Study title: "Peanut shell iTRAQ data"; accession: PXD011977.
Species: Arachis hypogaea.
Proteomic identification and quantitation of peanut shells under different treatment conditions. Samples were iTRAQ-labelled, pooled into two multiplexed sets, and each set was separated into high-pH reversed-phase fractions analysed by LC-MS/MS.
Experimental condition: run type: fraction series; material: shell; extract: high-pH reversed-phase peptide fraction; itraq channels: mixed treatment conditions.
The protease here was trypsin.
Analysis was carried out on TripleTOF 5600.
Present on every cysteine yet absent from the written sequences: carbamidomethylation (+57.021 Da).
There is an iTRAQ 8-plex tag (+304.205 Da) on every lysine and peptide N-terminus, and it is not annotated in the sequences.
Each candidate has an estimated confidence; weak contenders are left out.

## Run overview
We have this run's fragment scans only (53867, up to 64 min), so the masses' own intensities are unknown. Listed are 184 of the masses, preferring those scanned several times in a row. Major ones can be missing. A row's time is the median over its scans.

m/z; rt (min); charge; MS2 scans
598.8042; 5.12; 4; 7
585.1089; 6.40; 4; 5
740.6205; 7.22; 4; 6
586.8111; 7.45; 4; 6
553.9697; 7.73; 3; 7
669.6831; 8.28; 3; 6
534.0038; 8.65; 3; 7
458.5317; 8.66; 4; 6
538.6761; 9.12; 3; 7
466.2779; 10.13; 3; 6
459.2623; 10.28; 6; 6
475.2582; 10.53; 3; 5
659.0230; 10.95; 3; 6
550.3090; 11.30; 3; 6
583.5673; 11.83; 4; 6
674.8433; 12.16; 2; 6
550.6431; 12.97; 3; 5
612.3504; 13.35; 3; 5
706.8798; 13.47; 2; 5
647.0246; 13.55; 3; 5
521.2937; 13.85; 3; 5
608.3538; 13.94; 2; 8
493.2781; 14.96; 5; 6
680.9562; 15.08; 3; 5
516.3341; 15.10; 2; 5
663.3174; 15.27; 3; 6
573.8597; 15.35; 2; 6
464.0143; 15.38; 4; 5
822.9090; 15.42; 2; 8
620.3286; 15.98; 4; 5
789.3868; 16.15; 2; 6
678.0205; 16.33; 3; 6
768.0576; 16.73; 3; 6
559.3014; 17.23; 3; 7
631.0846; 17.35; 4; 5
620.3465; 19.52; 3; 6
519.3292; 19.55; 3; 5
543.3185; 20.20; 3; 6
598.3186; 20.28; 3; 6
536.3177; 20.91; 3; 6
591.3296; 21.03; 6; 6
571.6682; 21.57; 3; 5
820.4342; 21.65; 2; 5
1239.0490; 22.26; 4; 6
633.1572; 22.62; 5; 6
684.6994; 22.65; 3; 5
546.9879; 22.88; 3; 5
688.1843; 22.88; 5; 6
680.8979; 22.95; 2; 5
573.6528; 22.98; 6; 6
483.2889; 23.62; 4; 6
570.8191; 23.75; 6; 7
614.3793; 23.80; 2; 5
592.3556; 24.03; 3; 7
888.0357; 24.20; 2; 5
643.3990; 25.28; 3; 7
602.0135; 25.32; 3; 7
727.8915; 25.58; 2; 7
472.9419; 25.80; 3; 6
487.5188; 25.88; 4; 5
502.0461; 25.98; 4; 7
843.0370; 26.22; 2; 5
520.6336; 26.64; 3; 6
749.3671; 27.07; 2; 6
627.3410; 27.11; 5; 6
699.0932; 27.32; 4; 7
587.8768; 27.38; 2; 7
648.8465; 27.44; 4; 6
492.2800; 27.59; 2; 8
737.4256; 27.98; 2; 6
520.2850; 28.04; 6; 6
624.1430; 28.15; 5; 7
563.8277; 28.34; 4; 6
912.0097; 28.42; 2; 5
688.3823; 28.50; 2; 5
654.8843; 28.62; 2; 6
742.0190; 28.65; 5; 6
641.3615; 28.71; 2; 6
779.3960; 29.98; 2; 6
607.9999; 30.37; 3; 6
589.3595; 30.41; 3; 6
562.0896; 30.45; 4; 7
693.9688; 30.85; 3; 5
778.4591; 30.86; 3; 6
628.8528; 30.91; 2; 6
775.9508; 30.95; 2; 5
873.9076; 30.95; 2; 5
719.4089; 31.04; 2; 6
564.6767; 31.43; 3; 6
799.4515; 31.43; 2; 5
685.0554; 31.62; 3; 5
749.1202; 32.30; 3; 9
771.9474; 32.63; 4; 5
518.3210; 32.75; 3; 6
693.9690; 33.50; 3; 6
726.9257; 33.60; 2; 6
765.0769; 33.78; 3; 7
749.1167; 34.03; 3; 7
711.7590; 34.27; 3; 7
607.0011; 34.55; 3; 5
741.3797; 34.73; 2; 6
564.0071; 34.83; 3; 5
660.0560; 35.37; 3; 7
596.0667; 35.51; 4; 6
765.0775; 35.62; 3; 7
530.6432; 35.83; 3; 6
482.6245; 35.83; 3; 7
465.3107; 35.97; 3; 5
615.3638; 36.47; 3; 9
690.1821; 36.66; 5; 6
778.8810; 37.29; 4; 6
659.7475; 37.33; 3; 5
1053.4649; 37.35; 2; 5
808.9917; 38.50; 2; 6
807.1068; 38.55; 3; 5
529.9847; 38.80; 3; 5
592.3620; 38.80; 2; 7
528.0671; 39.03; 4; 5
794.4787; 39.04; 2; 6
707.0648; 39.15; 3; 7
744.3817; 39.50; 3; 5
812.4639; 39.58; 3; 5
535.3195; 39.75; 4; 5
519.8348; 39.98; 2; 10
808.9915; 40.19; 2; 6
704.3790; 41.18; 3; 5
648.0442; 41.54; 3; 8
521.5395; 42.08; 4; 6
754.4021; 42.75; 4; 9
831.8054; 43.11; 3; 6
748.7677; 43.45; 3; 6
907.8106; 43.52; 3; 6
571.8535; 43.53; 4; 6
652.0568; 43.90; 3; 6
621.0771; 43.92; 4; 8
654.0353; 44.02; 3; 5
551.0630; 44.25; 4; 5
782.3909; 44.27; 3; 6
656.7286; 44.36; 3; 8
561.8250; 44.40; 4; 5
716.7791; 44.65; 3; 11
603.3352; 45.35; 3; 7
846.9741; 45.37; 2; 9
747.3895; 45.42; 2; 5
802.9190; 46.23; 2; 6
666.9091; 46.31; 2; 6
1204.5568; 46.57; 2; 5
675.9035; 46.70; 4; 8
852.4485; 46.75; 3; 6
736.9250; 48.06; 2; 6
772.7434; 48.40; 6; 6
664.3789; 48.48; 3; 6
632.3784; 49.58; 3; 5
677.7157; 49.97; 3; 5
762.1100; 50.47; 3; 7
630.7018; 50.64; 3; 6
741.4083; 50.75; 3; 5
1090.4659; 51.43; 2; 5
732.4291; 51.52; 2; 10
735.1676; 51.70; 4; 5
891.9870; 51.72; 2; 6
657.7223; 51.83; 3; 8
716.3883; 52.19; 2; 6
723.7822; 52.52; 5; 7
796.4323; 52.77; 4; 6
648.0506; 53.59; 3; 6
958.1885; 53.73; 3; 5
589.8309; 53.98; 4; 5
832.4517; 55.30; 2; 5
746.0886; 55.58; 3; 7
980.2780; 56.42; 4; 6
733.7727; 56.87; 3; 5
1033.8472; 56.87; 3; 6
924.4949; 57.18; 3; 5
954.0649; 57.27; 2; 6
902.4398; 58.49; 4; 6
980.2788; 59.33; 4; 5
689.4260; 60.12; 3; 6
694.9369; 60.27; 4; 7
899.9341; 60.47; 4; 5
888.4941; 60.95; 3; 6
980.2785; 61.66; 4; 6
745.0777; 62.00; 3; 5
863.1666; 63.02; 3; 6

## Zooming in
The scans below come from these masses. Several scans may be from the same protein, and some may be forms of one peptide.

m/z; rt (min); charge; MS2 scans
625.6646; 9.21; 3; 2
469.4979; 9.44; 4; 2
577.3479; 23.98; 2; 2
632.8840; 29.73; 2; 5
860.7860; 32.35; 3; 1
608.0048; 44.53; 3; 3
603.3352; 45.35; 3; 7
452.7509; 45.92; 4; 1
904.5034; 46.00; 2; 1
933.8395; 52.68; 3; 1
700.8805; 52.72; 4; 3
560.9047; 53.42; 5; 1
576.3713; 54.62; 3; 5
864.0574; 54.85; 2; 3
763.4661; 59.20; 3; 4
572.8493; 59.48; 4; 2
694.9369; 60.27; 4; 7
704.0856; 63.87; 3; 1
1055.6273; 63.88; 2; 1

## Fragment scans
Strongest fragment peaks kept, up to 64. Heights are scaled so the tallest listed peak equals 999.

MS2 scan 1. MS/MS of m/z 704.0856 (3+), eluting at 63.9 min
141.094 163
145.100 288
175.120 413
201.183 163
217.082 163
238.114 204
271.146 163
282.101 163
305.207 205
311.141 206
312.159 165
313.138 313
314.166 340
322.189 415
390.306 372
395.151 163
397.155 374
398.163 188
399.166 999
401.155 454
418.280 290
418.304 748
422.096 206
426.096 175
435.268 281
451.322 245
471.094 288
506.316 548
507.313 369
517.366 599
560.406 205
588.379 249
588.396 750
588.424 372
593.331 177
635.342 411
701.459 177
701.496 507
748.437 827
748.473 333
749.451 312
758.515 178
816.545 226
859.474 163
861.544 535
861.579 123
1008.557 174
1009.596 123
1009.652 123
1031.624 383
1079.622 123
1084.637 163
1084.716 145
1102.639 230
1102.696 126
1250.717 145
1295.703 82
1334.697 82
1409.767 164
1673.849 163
Shortlist:
1. LVALGGTDAFLLEALFR (99%)
Protein: [fructose-bisphosphate aldolase]-lysine N-methyltransferase (Ahy_B03g062531, A0A444ZUE2)
Annotated peaks: 748.437 (y6); 588.396 (b3); 418.304 (b1); 517.366 (b2); 506.316 (y4); 701.496 (b4); 322.189 (y2); 175.120 (y1); 635.342 (y5); 1031.624 (b8); 390.306 (a1); 435.268 (y3); 1102.639 (b9); 560.406 (a3); 758.515 (b5); 1409.767 (y13); 217.082 (internal TD); 1084.637 (b9-H2O); 1079.622 (y9); 1295.703 (y11); 1334.697 (y12-H2O)

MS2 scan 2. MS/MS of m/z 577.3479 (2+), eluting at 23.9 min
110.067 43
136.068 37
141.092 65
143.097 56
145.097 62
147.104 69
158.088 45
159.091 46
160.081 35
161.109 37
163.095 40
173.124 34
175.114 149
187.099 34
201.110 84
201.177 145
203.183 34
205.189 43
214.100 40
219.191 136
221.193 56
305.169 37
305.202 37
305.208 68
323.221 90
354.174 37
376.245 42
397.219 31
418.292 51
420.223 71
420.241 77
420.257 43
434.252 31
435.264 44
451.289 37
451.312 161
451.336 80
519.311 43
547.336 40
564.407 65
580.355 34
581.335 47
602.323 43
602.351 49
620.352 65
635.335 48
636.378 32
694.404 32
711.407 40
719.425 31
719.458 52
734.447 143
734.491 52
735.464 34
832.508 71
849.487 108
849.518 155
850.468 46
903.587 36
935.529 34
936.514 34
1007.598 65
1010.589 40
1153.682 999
Shortlist:
1. DVTVIFR (90%)
Protein: MACPF domain-containing protein (Ahy_B10g100554, A0A444WX44)
Annotated peaks: 1153.682 (prec); 734.447 (y6); 420.241 (b1); 832.508 (b5); 620.352 (b3); 602.351 (b3-H2O); 435.264 (y3); 519.311 (b2); 719.425 (b4)

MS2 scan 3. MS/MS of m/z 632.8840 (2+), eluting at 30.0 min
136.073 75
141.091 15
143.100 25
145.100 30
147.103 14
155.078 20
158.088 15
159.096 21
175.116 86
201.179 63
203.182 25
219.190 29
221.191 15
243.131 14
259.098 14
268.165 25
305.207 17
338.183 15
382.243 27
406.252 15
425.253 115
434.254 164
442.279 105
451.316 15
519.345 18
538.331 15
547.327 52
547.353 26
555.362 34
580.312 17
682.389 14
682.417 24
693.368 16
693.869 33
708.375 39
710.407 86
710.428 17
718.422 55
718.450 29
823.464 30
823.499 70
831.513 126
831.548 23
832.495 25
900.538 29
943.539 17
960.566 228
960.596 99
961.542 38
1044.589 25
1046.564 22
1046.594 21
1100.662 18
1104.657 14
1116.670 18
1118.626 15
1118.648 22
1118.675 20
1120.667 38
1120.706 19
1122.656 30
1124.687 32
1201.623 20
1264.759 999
Shortlist:
1. ELYLPGLR (99%)
Protein: Adenylyl cyclase-associated protein (Ahy_A07g035569, A0A445CE54)
Annotated peaks: 1264.759 (prec); 434.254 (b1); 831.513 (y7); 425.253 (y4-NH3); 442.279 (y4); 175.116 (y1); 710.407 (b3); 823.499 (b4); 718.422 (y6); 555.362 (y5); 268.165 (internal LPG); 682.417 (a3); 519.345 (a2); 406.252 (a1); 538.331 (y5-NH3)

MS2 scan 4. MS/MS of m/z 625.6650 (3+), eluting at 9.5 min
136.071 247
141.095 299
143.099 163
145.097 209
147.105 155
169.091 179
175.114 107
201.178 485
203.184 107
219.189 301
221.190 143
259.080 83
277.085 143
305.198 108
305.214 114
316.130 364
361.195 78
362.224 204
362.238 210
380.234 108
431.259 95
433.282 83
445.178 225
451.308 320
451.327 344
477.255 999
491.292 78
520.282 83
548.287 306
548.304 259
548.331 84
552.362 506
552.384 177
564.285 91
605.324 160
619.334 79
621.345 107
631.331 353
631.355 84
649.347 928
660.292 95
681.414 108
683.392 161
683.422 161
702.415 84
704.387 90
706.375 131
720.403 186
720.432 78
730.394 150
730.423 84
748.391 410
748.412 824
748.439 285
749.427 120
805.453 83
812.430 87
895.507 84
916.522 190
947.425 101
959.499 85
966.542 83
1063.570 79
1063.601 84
Shortlist:
1. GN(+0.98)ATVPAMEM(+15.99)TK (50%)
2. GN(+0.98)ATVPAM(+15.99)EMTK (45%)
The peaks do not settle the modification site.
Protein: 5-methyltetrahydropteroyltriglutamate--homocysteine S-methyltransferase (Ahy_B06g084100, A0A444YR86)
Annotated peaks, taking the likeliest candidate: 477.255 (b2); 649.347 (b4); 748.412 (b5); 552.362 (y2); 631.331 (b4-H2O); 548.304 (b3); 362.238 (b1); 916.522 (b7); 605.324 (y8-NH3++); 730.394 (b5-H2O); 305.214 (intact tag); 564.285 (y7++); 959.499 (y5)

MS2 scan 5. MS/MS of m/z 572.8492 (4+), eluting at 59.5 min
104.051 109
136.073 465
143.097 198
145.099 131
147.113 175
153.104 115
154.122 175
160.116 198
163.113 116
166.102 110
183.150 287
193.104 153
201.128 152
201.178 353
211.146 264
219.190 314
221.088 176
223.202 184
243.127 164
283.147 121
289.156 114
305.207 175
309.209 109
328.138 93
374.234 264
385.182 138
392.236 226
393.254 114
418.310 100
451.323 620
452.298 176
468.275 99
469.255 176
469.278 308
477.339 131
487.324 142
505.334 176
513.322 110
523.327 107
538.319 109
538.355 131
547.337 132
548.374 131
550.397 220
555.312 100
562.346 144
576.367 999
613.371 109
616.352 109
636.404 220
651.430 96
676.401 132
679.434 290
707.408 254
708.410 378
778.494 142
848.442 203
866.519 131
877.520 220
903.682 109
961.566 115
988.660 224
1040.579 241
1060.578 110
Shortlist:
1. SLAMIGYFIPLVEVK (99%)
Protein: MACPF domain-containing protein (Ahy_B10g100554, A0A444WX44)
Annotated peaks: 576.367 (b3); 451.323 (y1); 679.434 (y3); 707.408 (b4); 1040.579 (b7); 988.660 (y6); 877.520 (b6); 550.397 (y2); 505.334 (b2); 487.324 (b2-H2O); 778.494 (y4); 477.339 (a2); 548.374 (a3); 104.051 (imm(M))

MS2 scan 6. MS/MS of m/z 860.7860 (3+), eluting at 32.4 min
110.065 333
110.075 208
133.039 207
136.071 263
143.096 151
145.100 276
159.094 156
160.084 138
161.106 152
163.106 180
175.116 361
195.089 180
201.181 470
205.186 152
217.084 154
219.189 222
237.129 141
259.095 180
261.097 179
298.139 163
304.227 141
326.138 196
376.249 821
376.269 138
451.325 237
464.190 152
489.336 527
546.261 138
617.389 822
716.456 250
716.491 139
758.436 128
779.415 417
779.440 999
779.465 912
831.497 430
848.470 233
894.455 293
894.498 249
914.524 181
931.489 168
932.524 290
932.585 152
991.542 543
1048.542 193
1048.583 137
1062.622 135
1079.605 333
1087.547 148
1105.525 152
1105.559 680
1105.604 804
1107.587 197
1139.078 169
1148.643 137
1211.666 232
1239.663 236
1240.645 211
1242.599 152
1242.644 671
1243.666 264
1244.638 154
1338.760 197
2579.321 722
Shortlist:
1. AIQVDTFCVHGGPN(+0.98)GYITGIR (98%)
Protein: Lipocalin/cytosolic fatty-acid binding domain-containing protein (Ahy_A07g031359, A0A445C3N6)
Annotated peaks: 779.440 (y7); 617.389 (b3); 376.249 (b1); 1105.559 (y11); 1242.644 (y12); 489.336 (b2); 831.497 (b5); 175.116 (y1); 1079.605 (b7); 894.455 (y8); 932.524 (b6); 716.456 (b4); 1048.542 (y10); 914.524 (b6-H2O); 1087.547 (y11-H2O)

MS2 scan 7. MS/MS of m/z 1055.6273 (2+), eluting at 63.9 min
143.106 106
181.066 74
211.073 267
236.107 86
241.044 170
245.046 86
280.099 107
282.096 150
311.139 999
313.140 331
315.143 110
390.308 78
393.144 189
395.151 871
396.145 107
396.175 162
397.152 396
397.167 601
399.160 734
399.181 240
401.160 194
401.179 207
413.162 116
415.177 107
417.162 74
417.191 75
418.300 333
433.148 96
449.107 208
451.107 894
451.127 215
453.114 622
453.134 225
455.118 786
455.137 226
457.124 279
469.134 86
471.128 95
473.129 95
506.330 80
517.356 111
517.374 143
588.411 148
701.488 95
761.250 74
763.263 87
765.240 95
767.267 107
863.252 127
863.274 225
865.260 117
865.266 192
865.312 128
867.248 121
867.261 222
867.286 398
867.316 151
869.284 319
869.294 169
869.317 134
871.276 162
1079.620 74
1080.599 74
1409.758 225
Same neutral mass as scan 1, in a different charge state and at about the same time. Recurring here: scan 1's b1, b2, b4, y9 and y13.
Shortlist:
1. LVALGGTDAFLLEALFR (90%)
Protein: [fructose-bisphosphate aldolase]-lysine N-methyltransferase (Ahy_B03g062531, A0A444ZUE2)
Annotated peaks: 418.300 (b1); 1409.758 (y13); 588.411 (b3); 517.374 (b2); 701.488 (b4); 390.308 (a1); 1079.620 (y9)

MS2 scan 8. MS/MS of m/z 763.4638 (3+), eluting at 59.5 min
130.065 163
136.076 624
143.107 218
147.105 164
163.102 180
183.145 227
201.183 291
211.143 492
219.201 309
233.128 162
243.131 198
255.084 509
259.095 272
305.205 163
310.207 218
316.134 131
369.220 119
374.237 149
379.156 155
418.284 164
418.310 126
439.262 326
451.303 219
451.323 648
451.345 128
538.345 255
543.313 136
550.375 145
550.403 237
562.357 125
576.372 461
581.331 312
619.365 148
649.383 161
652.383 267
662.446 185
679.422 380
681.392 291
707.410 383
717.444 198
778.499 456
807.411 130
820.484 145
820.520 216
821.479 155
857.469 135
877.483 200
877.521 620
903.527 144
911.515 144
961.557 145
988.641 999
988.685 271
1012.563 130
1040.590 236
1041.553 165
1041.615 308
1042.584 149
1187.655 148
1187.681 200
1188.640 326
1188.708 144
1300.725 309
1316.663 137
Same neutral mass as scan 5, in a different charge state and at about the same time. The peaks in common include scan 5's b3, b4, b6, b7, y1, y3, y4 and y6.
Shortlist:
1. SLAMIGYFIPLVEVK (99%)
Protein: MACPF domain-containing protein (Ahy_B10g100554, A0A444WX44)
Annotated peaks: 988.641 (y6); 451.323 (y1); 136.076 (imm(Y)); 877.521 (b6); 576.372 (b3); 778.499 (y4); 707.410 (b4); 679.422 (y3); 1300.725 (b9); 1040.590 (b7); 1187.655 (b8); 820.484 (b5)

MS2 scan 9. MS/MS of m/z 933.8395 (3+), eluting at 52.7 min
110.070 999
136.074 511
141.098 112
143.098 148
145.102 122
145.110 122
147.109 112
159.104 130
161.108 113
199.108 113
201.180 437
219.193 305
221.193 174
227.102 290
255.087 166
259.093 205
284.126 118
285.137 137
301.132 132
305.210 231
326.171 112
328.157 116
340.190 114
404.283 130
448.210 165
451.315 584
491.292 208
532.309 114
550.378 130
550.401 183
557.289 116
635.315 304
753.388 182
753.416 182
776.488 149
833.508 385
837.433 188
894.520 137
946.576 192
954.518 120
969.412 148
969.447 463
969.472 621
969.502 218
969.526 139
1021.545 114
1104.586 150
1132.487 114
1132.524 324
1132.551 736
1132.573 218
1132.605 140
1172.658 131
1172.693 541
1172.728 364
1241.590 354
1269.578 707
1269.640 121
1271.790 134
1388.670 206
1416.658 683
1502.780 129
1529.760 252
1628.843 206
Shortlist:
1. WFDTNYHFIVPELGPEVK (90%)
Protein: 5-methyltetrahydropteroyltriglutamate--homocysteine S-methyltransferase (Ahy_B06g084100, A0A444YR86)
Annotated peaks: 110.070 (imm(H)); 451.315 (y1); 1172.693 (y8); 136.074 (imm(Y)); 833.508 (y5); 491.292 (b1); 946.576 (y6); 753.388 (b3); 776.488 (y4); 550.378 (y2); 284.126 (internal GPE); 340.190 (internal PEL); 326.171 (internal VPE)

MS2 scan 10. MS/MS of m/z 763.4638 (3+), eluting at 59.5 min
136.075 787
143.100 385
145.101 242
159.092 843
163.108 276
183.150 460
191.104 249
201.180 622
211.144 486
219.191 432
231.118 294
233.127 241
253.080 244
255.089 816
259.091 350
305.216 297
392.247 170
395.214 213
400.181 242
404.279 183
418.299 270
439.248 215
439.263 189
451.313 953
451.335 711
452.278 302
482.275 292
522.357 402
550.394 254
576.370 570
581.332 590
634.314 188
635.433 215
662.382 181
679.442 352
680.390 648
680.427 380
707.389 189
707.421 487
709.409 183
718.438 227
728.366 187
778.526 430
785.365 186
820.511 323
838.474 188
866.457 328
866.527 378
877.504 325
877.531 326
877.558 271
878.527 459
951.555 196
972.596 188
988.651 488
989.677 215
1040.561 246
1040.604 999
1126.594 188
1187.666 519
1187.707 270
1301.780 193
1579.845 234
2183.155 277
Same precursor as scan 8 and at about the same time. Shared peaks include that scan's b3, b4, b6, b8, y1 and y6.
Shortlist:
1. SLAMIGYFIPLVEVK (99%)
Protein: MACPF domain-containing protein (Ahy_B10g100554, A0A444WX44)
Annotated peaks: 451.313 (y1); 136.075 (imm(Y)); 576.370 (b3); 1187.666 (b8); 988.651 (y6); 707.421 (b4); 679.442 (y3); 877.504 (b6); 820.511 (b5); 305.216 (intact tag); 550.394 (y2); 1040.561 (b7); 392.247 (b1)

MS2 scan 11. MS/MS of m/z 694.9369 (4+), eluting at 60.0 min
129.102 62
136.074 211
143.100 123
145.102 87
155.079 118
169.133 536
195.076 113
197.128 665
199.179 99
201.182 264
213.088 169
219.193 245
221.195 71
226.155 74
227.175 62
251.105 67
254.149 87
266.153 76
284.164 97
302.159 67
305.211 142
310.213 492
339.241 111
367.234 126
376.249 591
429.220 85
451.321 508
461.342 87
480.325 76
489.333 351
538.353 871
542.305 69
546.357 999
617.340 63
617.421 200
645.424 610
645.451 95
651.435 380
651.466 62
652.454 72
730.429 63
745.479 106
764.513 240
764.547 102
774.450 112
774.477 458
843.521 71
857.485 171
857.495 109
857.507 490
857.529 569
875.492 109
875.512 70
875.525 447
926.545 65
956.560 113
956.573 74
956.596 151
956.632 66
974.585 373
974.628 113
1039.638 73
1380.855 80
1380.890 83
Shortlist:
1. ALGVETVPVLIGPVSYLLLSK (99%)
Protein: 5-methyltetrahydropteroyltriglutamate--homocysteine S-methyltransferase (Ahy_B06g084100, A0A444YR86)
Annotated peaks: 546.357 (b3); 538.353 (y2); 197.128 (internal VP); 645.424 (b4); 376.249 (b1); 169.133 (internal VP-CO); 451.321 (y1); 310.213 (internal PVL); 857.507 (b6-H2O); 774.477 (b5); 651.435 (y3); 974.585 (b7); 489.333 (b2); 764.513 (y4); 136.074 (imm(Y)); 305.211 (intact tag); 367.234 (internal IGPV); 199.179 (internal LI-CO); 254.149 (internal GPV); 461.342 (a2); 1380.855 (y10); 956.573 (b7-H2O); 875.512 (b6); 251.105 (internal SY); 227.175 (internal LI)

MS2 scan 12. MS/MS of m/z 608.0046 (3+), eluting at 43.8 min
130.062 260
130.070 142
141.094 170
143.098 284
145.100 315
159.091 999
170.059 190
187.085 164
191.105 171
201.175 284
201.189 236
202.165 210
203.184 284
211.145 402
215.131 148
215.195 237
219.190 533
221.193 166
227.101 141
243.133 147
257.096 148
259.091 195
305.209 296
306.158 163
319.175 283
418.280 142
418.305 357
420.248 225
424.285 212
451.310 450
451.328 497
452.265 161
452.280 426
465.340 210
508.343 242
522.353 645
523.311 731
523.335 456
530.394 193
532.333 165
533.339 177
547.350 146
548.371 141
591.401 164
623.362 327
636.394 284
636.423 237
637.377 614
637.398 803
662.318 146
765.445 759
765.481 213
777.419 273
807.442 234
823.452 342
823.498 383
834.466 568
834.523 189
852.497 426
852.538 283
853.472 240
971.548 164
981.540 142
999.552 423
Shortlist:
1. FALESFWEGK (99%)
Protein: a variant or close relative of 5-methyltetrahydropteroyltriglutamate--homocysteine S-methyltransferase (Ahy_B06g084100, A0A444YR86)
Annotated peaks: 159.091 (imm(W)); 765.445 (b4); 523.311 (b2); 637.377 (y3); 834.466 (b5-H2O); 451.310 (y1); 452.280 (b1); 999.552 (b6); 823.452 (y4); 305.209 (intact tag); 636.394 (b3); 508.343 (y2); 424.285 (a1); 971.548 (a6); 981.540 (b6-H2O)

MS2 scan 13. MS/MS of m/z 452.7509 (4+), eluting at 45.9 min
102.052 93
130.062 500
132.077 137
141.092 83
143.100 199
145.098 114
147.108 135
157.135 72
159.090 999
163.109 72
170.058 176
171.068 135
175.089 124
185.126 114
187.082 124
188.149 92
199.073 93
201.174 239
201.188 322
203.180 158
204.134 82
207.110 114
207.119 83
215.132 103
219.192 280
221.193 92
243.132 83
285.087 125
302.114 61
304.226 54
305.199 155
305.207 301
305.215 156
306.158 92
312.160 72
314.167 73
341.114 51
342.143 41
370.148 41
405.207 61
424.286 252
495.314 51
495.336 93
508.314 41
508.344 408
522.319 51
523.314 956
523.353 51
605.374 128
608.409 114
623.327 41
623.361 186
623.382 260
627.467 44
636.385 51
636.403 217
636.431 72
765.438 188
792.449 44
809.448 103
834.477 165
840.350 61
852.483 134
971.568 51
Shortlist:
1. FALESFWDGK (99%)
Protein: 5-methyltetrahydropteroyltriglutamate--homocysteine S-methyltransferase (Ahy_B06g084100, A0A444YR86)
Annotated peaks: 159.090 (imm(W)); 523.314 (b2); 508.344 (y2); 424.286 (a1); 636.403 (b3); 765.438 (b4); 623.361 (y3); 834.477 (b5-H2O); 305.215 (intact tag); 852.483 (b5); 608.409 (a3); 809.448 (y4); 495.314 (a2)

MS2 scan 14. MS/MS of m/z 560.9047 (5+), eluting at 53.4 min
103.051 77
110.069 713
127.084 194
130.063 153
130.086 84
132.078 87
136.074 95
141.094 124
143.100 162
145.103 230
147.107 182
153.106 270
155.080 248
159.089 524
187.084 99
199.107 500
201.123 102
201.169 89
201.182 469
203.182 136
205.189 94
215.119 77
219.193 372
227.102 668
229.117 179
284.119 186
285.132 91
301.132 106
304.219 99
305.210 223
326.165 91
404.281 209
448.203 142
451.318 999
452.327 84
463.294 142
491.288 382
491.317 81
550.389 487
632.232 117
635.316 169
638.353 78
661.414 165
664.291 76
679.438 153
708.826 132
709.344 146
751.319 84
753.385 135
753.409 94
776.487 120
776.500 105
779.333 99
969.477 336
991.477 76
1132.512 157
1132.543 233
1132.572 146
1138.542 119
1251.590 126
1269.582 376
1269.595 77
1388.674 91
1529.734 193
Against scan 9, this peptide measures about 0.99 Da heavier. Shared peaks include scan 9's b1, b3, y1, y2 and y4.
Shortlist:
1. WFDTN(+0.98)YHFIVPELGPEVK (98%)
Protein: 5-methyltetrahydropteroyltriglutamate--homocysteine S-methyltransferase (Ahy_B06g084100, A0A444YR86)
Annotated peaks: 451.318 (y1); 110.069 (imm(H)); 227.102 (internal PE); 159.089 (imm(W)); 199.107 (internal PE-CO); 550.389 (y2); 491.288 (b1); 1269.582 (b7); 969.477 (b5); 155.080 (internal GP); 305.210 (intact tag); 1529.734 (b9); 229.117 (internal EV); 661.414 (y3-H2O); 1132.512 (b6); 679.438 (y3); 463.294 (a1); 753.385 (b3); 708.826 (b8++); 1251.590 (b7-H2O); 776.487 (y4); 201.123 (internal EV-CO); 136.074 (imm(Y)); 285.132 (internal HF); 638.353 (b2)

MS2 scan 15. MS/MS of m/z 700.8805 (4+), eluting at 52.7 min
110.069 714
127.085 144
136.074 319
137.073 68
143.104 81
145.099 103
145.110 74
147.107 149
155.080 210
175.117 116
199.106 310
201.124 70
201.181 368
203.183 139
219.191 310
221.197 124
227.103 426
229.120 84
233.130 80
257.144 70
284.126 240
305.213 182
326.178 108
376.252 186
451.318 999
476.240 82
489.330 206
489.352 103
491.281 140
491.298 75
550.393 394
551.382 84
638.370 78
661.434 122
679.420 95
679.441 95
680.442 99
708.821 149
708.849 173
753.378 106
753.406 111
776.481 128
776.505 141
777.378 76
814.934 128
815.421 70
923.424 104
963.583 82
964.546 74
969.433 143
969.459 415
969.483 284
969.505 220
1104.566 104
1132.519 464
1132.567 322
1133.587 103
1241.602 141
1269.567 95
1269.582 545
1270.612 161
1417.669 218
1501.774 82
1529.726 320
The same neutral mass as scan 14, at another charge. The peaks in common include scan 14's b5, b6, b7, b8++, b9, y1, y2 and y4.
Shortlist:
1. WFDTN(+0.98)YHFIVPELGPEVK (98%)
Protein: 5-methyltetrahydropteroyltriglutamate--homocysteine S-methyltransferase (Ahy_B06g084100, A0A444YR86)
Annotated peaks: 451.318 (y1); 110.069 (imm(H)); 1269.582 (b7); 1132.519 (b6); 969.459 (b5); 550.393 (y2); 1529.726 (b9); 136.074 (imm(Y)); 305.213 (intact tag); 708.821 (b8++); 776.481 (y4); 753.378 (b3); 679.420 (y3); 638.370 (b2); 491.298 (b1)

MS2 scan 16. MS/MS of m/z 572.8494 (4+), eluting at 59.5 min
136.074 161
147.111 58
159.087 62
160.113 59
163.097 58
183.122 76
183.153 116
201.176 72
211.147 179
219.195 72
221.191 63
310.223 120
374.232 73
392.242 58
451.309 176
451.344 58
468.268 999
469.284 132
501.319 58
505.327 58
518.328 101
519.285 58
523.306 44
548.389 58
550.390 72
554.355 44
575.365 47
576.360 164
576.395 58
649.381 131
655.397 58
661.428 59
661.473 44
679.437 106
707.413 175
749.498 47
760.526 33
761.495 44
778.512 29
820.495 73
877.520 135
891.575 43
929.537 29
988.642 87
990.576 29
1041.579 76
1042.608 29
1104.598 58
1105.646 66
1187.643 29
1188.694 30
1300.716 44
Same precursor as scan 5 and at about the same time. Recurring here: scan 5's b2, b3, b4, b6, y2, y3, y4 and y6.
Shortlist:
1. SLAMIGYFIPLVEVK (99%)
Protein: MACPF domain-containing protein (Ahy_B10g100554, A0A444WX44)
Annotated peaks: 707.413 (b4); 576.360 (b3); 136.074 (imm(Y)); 877.520 (b6); 679.437 (y3); 988.642 (y6); 820.495 (b5); 550.390 (y2); 661.428 (y3-H2O); 392.242 (b1); 505.327 (b2); 1300.716 (b9); 891.575 (y5); 778.512 (y4); 1187.643 (b8)

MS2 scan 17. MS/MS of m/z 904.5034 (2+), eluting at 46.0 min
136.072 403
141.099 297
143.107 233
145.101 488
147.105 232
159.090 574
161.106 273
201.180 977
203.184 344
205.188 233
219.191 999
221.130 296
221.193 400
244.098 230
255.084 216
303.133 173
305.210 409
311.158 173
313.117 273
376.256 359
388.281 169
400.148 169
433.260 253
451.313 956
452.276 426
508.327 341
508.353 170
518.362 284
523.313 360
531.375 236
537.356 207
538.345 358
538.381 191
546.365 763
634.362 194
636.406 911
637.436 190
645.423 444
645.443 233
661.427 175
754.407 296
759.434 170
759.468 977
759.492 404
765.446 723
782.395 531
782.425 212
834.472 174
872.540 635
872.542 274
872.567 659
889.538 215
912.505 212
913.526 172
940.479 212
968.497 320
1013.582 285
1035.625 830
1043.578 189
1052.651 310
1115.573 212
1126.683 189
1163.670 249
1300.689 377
Shortlist:
1. FALESFWDGK (99%)
Protein: 5-methyltetrahydropteroyltriglutamate--homocysteine S-methyltransferase (Ahy_B06g084100, A0A444YR86)
Annotated peaks: 451.313 (y1); 765.446 (b4); 159.090 (imm(W)); 452.276 (b1); 305.210 (intact tag); 523.313 (b2); 508.327 (y2)

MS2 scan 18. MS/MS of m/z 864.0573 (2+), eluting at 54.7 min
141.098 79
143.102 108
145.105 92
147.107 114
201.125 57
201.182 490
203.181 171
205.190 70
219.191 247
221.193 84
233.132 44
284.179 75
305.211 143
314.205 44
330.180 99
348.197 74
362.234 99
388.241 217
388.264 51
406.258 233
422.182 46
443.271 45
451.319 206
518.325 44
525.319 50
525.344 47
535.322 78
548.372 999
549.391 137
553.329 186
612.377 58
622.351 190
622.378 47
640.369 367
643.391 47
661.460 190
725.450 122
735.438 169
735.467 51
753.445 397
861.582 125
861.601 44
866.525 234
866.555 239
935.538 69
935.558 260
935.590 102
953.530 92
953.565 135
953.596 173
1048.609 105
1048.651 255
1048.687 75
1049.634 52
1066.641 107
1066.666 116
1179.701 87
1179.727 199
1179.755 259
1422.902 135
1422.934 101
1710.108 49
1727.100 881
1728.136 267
Shortlist:
1. TFSLLSLLPK (99%)
Protein: 5-methyltetrahydropteroyltriglutamate--homocysteine S-methyltransferase (Ahy_B06g084100, A0A444YR86)
Annotated peaks: 548.372 (y2); 1727.100 (prec); 753.445 (b4); 640.369 (b3); 935.558 (b6-H2O); 1048.651 (b7-H2O); 866.525 (b5); 406.258 (b1); 451.319 (y1); 1179.727 (b8); 661.460 (y3); 622.351 (b3-H2O); 553.329 (b2); 735.438 (b4-H2O); 305.211 (intact tag); 953.565 (b6); 861.582 (y5); 725.450 (a4); 1066.641 (b7); 535.322 (b2-H2O); 612.377 (a3); 201.125 (internal SL); 525.344 (a2); 314.205 (internal SLL)

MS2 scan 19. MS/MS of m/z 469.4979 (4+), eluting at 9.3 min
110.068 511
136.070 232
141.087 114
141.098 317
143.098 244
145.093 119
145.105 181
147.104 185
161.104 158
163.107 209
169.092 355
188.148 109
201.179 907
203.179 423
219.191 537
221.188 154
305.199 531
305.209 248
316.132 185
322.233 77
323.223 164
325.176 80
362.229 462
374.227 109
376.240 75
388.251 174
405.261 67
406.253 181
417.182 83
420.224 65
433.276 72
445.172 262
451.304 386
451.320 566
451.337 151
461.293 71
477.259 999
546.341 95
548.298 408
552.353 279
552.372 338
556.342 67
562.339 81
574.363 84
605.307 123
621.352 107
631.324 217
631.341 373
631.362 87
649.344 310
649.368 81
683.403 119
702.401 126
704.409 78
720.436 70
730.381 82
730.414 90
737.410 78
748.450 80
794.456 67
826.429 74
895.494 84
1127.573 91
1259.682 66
Shortlist:
1. GN(+0.98)ATVPAM(+15.99)EMTK (75%)
2. GN(+0.98)ATVPAMEM(+15.99)TK (10%)
3. GN(+0.98)ATVP(+15.99)AMEMTK (10%)
The peaks do not settle the modification site.
Protein: 5-methyltetrahydropteroyltriglutamate--homocysteine S-methyltransferase (Ahy_B06g084100, A0A444YR86)
Annotated peaks, taking the likeliest candidate: 477.259 (b2); 451.320 (y1); 362.229 (b1); 548.298 (b3); 631.341 (b4-H2O); 552.372 (y2); 649.344 (b4); 445.172 (internal PAM(+15.99)E); 316.132 (internal PAM(+15.99)); 605.307 (y8-NH3++); 683.403 (y3); 621.352 (a4); 1127.573 (y7); 730.414 (b5-H2O)

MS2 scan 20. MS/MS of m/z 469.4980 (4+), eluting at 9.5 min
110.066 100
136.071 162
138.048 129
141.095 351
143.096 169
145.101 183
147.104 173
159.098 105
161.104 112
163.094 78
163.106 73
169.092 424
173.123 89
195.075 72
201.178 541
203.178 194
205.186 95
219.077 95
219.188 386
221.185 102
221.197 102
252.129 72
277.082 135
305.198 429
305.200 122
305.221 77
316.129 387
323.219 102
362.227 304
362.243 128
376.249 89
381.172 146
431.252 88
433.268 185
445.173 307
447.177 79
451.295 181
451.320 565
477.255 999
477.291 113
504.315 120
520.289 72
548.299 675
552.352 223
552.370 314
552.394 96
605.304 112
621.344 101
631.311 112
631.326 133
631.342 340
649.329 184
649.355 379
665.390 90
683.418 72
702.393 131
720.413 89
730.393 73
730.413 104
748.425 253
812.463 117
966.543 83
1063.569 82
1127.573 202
Shortlist:
1. GN(+0.98)ATVPAM(+15.99)EMTK (80%)
2. GN(+0.98)ATVP(+15.99)AMEMTK (10%)
The peaks do not settle the modification site.
Protein: 5-methyltetrahydropteroyltriglutamate--homocysteine S-methyltransferase (Ahy_B06g084100, A0A444YR86)
Annotated peaks, taking the likeliest candidate: 477.255 (b2); 548.299 (b3); 451.320 (y1); 649.355 (b4); 631.342 (b4-H2O); 552.370 (y2); 748.425 (b5); 1127.573 (y7); 362.243 (b1); 812.463 (y4); 605.304 (y8-NH3++); 730.413 (b5-H2O); 665.390 (y3-H2O); 683.418 (y3)

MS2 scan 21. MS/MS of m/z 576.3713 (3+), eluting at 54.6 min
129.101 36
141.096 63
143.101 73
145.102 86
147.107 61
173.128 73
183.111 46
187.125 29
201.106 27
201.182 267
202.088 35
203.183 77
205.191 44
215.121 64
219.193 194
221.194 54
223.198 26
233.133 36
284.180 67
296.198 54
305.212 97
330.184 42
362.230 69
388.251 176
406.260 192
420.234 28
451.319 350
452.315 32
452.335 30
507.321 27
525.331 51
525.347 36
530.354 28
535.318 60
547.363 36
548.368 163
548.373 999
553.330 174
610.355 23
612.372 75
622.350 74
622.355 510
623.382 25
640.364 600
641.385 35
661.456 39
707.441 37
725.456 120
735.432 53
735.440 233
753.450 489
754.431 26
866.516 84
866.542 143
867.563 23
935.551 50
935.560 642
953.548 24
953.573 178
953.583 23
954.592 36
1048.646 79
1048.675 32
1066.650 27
Same neutral mass as scan 18, at another charge and at about the same time. The peaks in common include that scan's b3, b4, b5, b6, b7, y1, y2 and y3.
Shortlist:
1. TFSLLSLLPK (99%)
Protein: 5-methyltetrahydropteroyltriglutamate--homocysteine S-methyltransferase (Ahy_B06g084100, A0A444YR86)
Annotated peaks: 548.373 (y2); 640.364 (b3); 753.450 (b4); 451.319 (y1); 406.260 (b1); 953.573 (b6); 553.330 (b2); 866.542 (b5); 725.456 (a4); 305.212 (intact tag); 1048.646 (b7-H2O); 612.372 (a3); 622.350 (b3-H2O); 535.318 (b2-H2O); 735.432 (b4-H2O); 525.331 (a2); 935.551 (b6-H2O); 661.456 (y3); 1066.650 (b7)

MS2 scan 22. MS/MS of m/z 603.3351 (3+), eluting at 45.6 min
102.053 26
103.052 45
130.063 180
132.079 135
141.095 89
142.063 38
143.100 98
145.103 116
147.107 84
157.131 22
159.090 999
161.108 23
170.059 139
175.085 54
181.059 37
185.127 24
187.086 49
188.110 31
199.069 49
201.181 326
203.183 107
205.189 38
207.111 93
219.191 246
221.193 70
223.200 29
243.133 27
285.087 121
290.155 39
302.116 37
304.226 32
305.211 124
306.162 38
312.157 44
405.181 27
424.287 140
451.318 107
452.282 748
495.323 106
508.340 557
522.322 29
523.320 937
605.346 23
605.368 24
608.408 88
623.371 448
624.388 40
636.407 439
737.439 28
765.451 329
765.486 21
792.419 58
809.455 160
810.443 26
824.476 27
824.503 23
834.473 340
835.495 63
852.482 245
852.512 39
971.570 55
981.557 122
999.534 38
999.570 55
Same neutral mass as scan 17, at another charge and at about the same time. The peaks in common include that scan's b1, b2, b4 and y1.
Shortlist:
1. FALESFWDGK (99%)
Protein: 5-methyltetrahydropteroyltriglutamate--homocysteine S-methyltransferase (Ahy_B06g084100, A0A444YR86)
Annotated peaks: 159.090 (imm(W)); 523.320 (b2); 452.282 (b1); 508.340 (y2); 623.371 (y3); 636.407 (b3); 834.473 (b5-H2O); 765.451 (b4); 852.482 (b5); 809.455 (y4); 424.287 (a1); 451.318 (y1); 495.323 (a2); 608.408 (a3); 792.419 (y4-NH3); 999.534 (b6); 302.116 (internal WD); 243.133 (internal LE); 605.346 (y3-H2O)

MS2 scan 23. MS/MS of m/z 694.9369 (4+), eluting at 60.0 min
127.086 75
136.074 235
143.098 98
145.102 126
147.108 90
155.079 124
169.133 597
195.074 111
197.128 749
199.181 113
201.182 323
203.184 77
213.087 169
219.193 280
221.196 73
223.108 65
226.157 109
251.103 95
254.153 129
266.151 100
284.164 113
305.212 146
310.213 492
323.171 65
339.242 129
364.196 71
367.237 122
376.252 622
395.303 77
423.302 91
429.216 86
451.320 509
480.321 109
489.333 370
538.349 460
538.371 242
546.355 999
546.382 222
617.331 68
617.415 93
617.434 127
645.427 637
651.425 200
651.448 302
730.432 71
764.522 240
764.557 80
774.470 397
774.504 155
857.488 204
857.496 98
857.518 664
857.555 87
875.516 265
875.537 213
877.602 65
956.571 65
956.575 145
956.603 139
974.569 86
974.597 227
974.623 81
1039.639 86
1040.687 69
The same precursor as scan 11 and at about the same time. The peaks in common include scan 11's b4, b5, b6, b7, y1, y2, y3 and y4.
Shortlist:
1. ALGVETVPVLIGPVSYLLLSK (99%)
Protein: 5-methyltetrahydropteroyltriglutamate--homocysteine S-methyltransferase (Ahy_B06g084100, A0A444YR86)
Annotated peaks: 546.355 (b3); 645.427 (b4); 376.252 (b1); 451.320 (y1); 310.213 (internal PVL); 538.349 (y2); 774.470 (b5); 489.333 (b2); 875.516 (b6); 764.522 (y4); 136.074 (imm(Y)); 651.425 (y3); 305.212 (intact tag); 367.237 (internal IGPV); 480.321 (internal PVLIG); 857.496 (b6-H2O); 974.569 (b7); 877.602 (y5); 956.571 (b7-H2O)

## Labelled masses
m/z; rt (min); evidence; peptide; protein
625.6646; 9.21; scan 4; GN(+0.98)ATVPAMEM(+15.99)TK (site uncertain); 5-methyltetrahydropteroyltriglutamate--homocysteine S-methyltransferase (A0A444YR86)
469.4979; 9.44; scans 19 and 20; GN(+0.98)ATVPAM(+15.99)EMTK (site uncertain); 5-methyltetrahydropteroyltriglutamate--homocysteine S-methyltransferase (A0A444YR86)
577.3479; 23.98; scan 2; DVTVIFR; MACPF domain-containing protein (A0A444WX44)
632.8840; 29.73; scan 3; ELYLPGLR; Adenylyl cyclase-associated protein (A0A445CE54)
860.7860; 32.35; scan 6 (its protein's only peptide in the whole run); AIQVDTFCVHGGPN(+0.98)GYITGIR; Lipocalin/cytosolic fatty-acid binding domain-containing protein (A0A445C3N6) (rests on one peptide)
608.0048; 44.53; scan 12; FALESFWEGK; a variant or close relative of 5-methyltetrahydropteroyltriglutamate--homocysteine S-methyltransferase (A0A444YR86)
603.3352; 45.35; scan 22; FALESFWDGK; 5-methyltetrahydropteroyltriglutamate--homocysteine S-methyltransferase (A0A444YR86)
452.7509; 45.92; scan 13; FALESFWDGK; 5-methyltetrahydropteroyltriglutamate--homocysteine S-methyltransferase (A0A444YR86)
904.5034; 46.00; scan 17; FALESFWDGK; 5-methyltetrahydropteroyltriglutamate--homocysteine S-methyltransferase (A0A444YR86)
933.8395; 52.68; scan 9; WFDTNYHFIVPELGPEVK; 5-methyltetrahydropteroyltriglutamate--homocysteine S-methyltransferase (A0A444YR86)
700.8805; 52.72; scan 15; WFDTN(+0.98)YHFIVPELGPEVK; 5-methyltetrahydropteroyltriglutamate--homocysteine S-methyltransferase (A0A444YR86)
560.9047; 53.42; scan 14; WFDTN(+0.98)YHFIVPELGPEVK; 5-methyltetrahydropteroyltriglutamate--homocysteine S-methyltransferase (A0A444YR86)
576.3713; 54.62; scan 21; TFSLLSLLPK; 5-methyltetrahydropteroyltriglutamate--homocysteine S-methyltransferase (A0A444YR86)
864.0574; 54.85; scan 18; TFSLLSLLPK; 5-methyltetrahydropteroyltriglutamate--homocysteine S-methyltransferase (A0A444YR86)
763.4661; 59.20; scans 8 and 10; SLAMIGYFIPLVEVK; MACPF domain-containing protein (A0A444WX44)
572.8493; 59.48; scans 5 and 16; SLAMIGYFIPLVEVK; MACPF domain-containing protein (A0A444WX44)
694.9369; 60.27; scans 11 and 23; ALGVETVPVLIGPVSYLLLSK; 5-methyltetrahydropteroyltriglutamate--homocysteine S-methyltransferase (A0A444YR86)
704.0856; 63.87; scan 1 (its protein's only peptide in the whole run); LVALGGTDAFLLEALFR; [fructose-bisphosphate aldolase]-lysine N-methyltransferase (A0A444ZUE2) (rests on one peptide)
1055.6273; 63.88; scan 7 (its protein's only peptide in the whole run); LVALGGTDAFLLEALFR; [fructose-bisphosphate aldolase]-lysine N-methyltransferase (A0A444ZUE2) (rests on one peptide)

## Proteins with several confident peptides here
- Scans 2, 5, 8, 10 and 16: 2 peptides of MACPF domain-containing protein (Ahy_B10g100554, A0A444WX44). These scans cover residues 136-150 and 243-249 of its 568 residues.
- Scans 4, 9, 11, 12, 13, 14, 15, 17, 18, 19, 20, 21, 22 and 23: 6 peptides of 5-methyltetrahydropteroyltriglutamate--homocysteine S-methyltransferase (Ahy_B06g084100, A0A444YR86) or of its close relatives.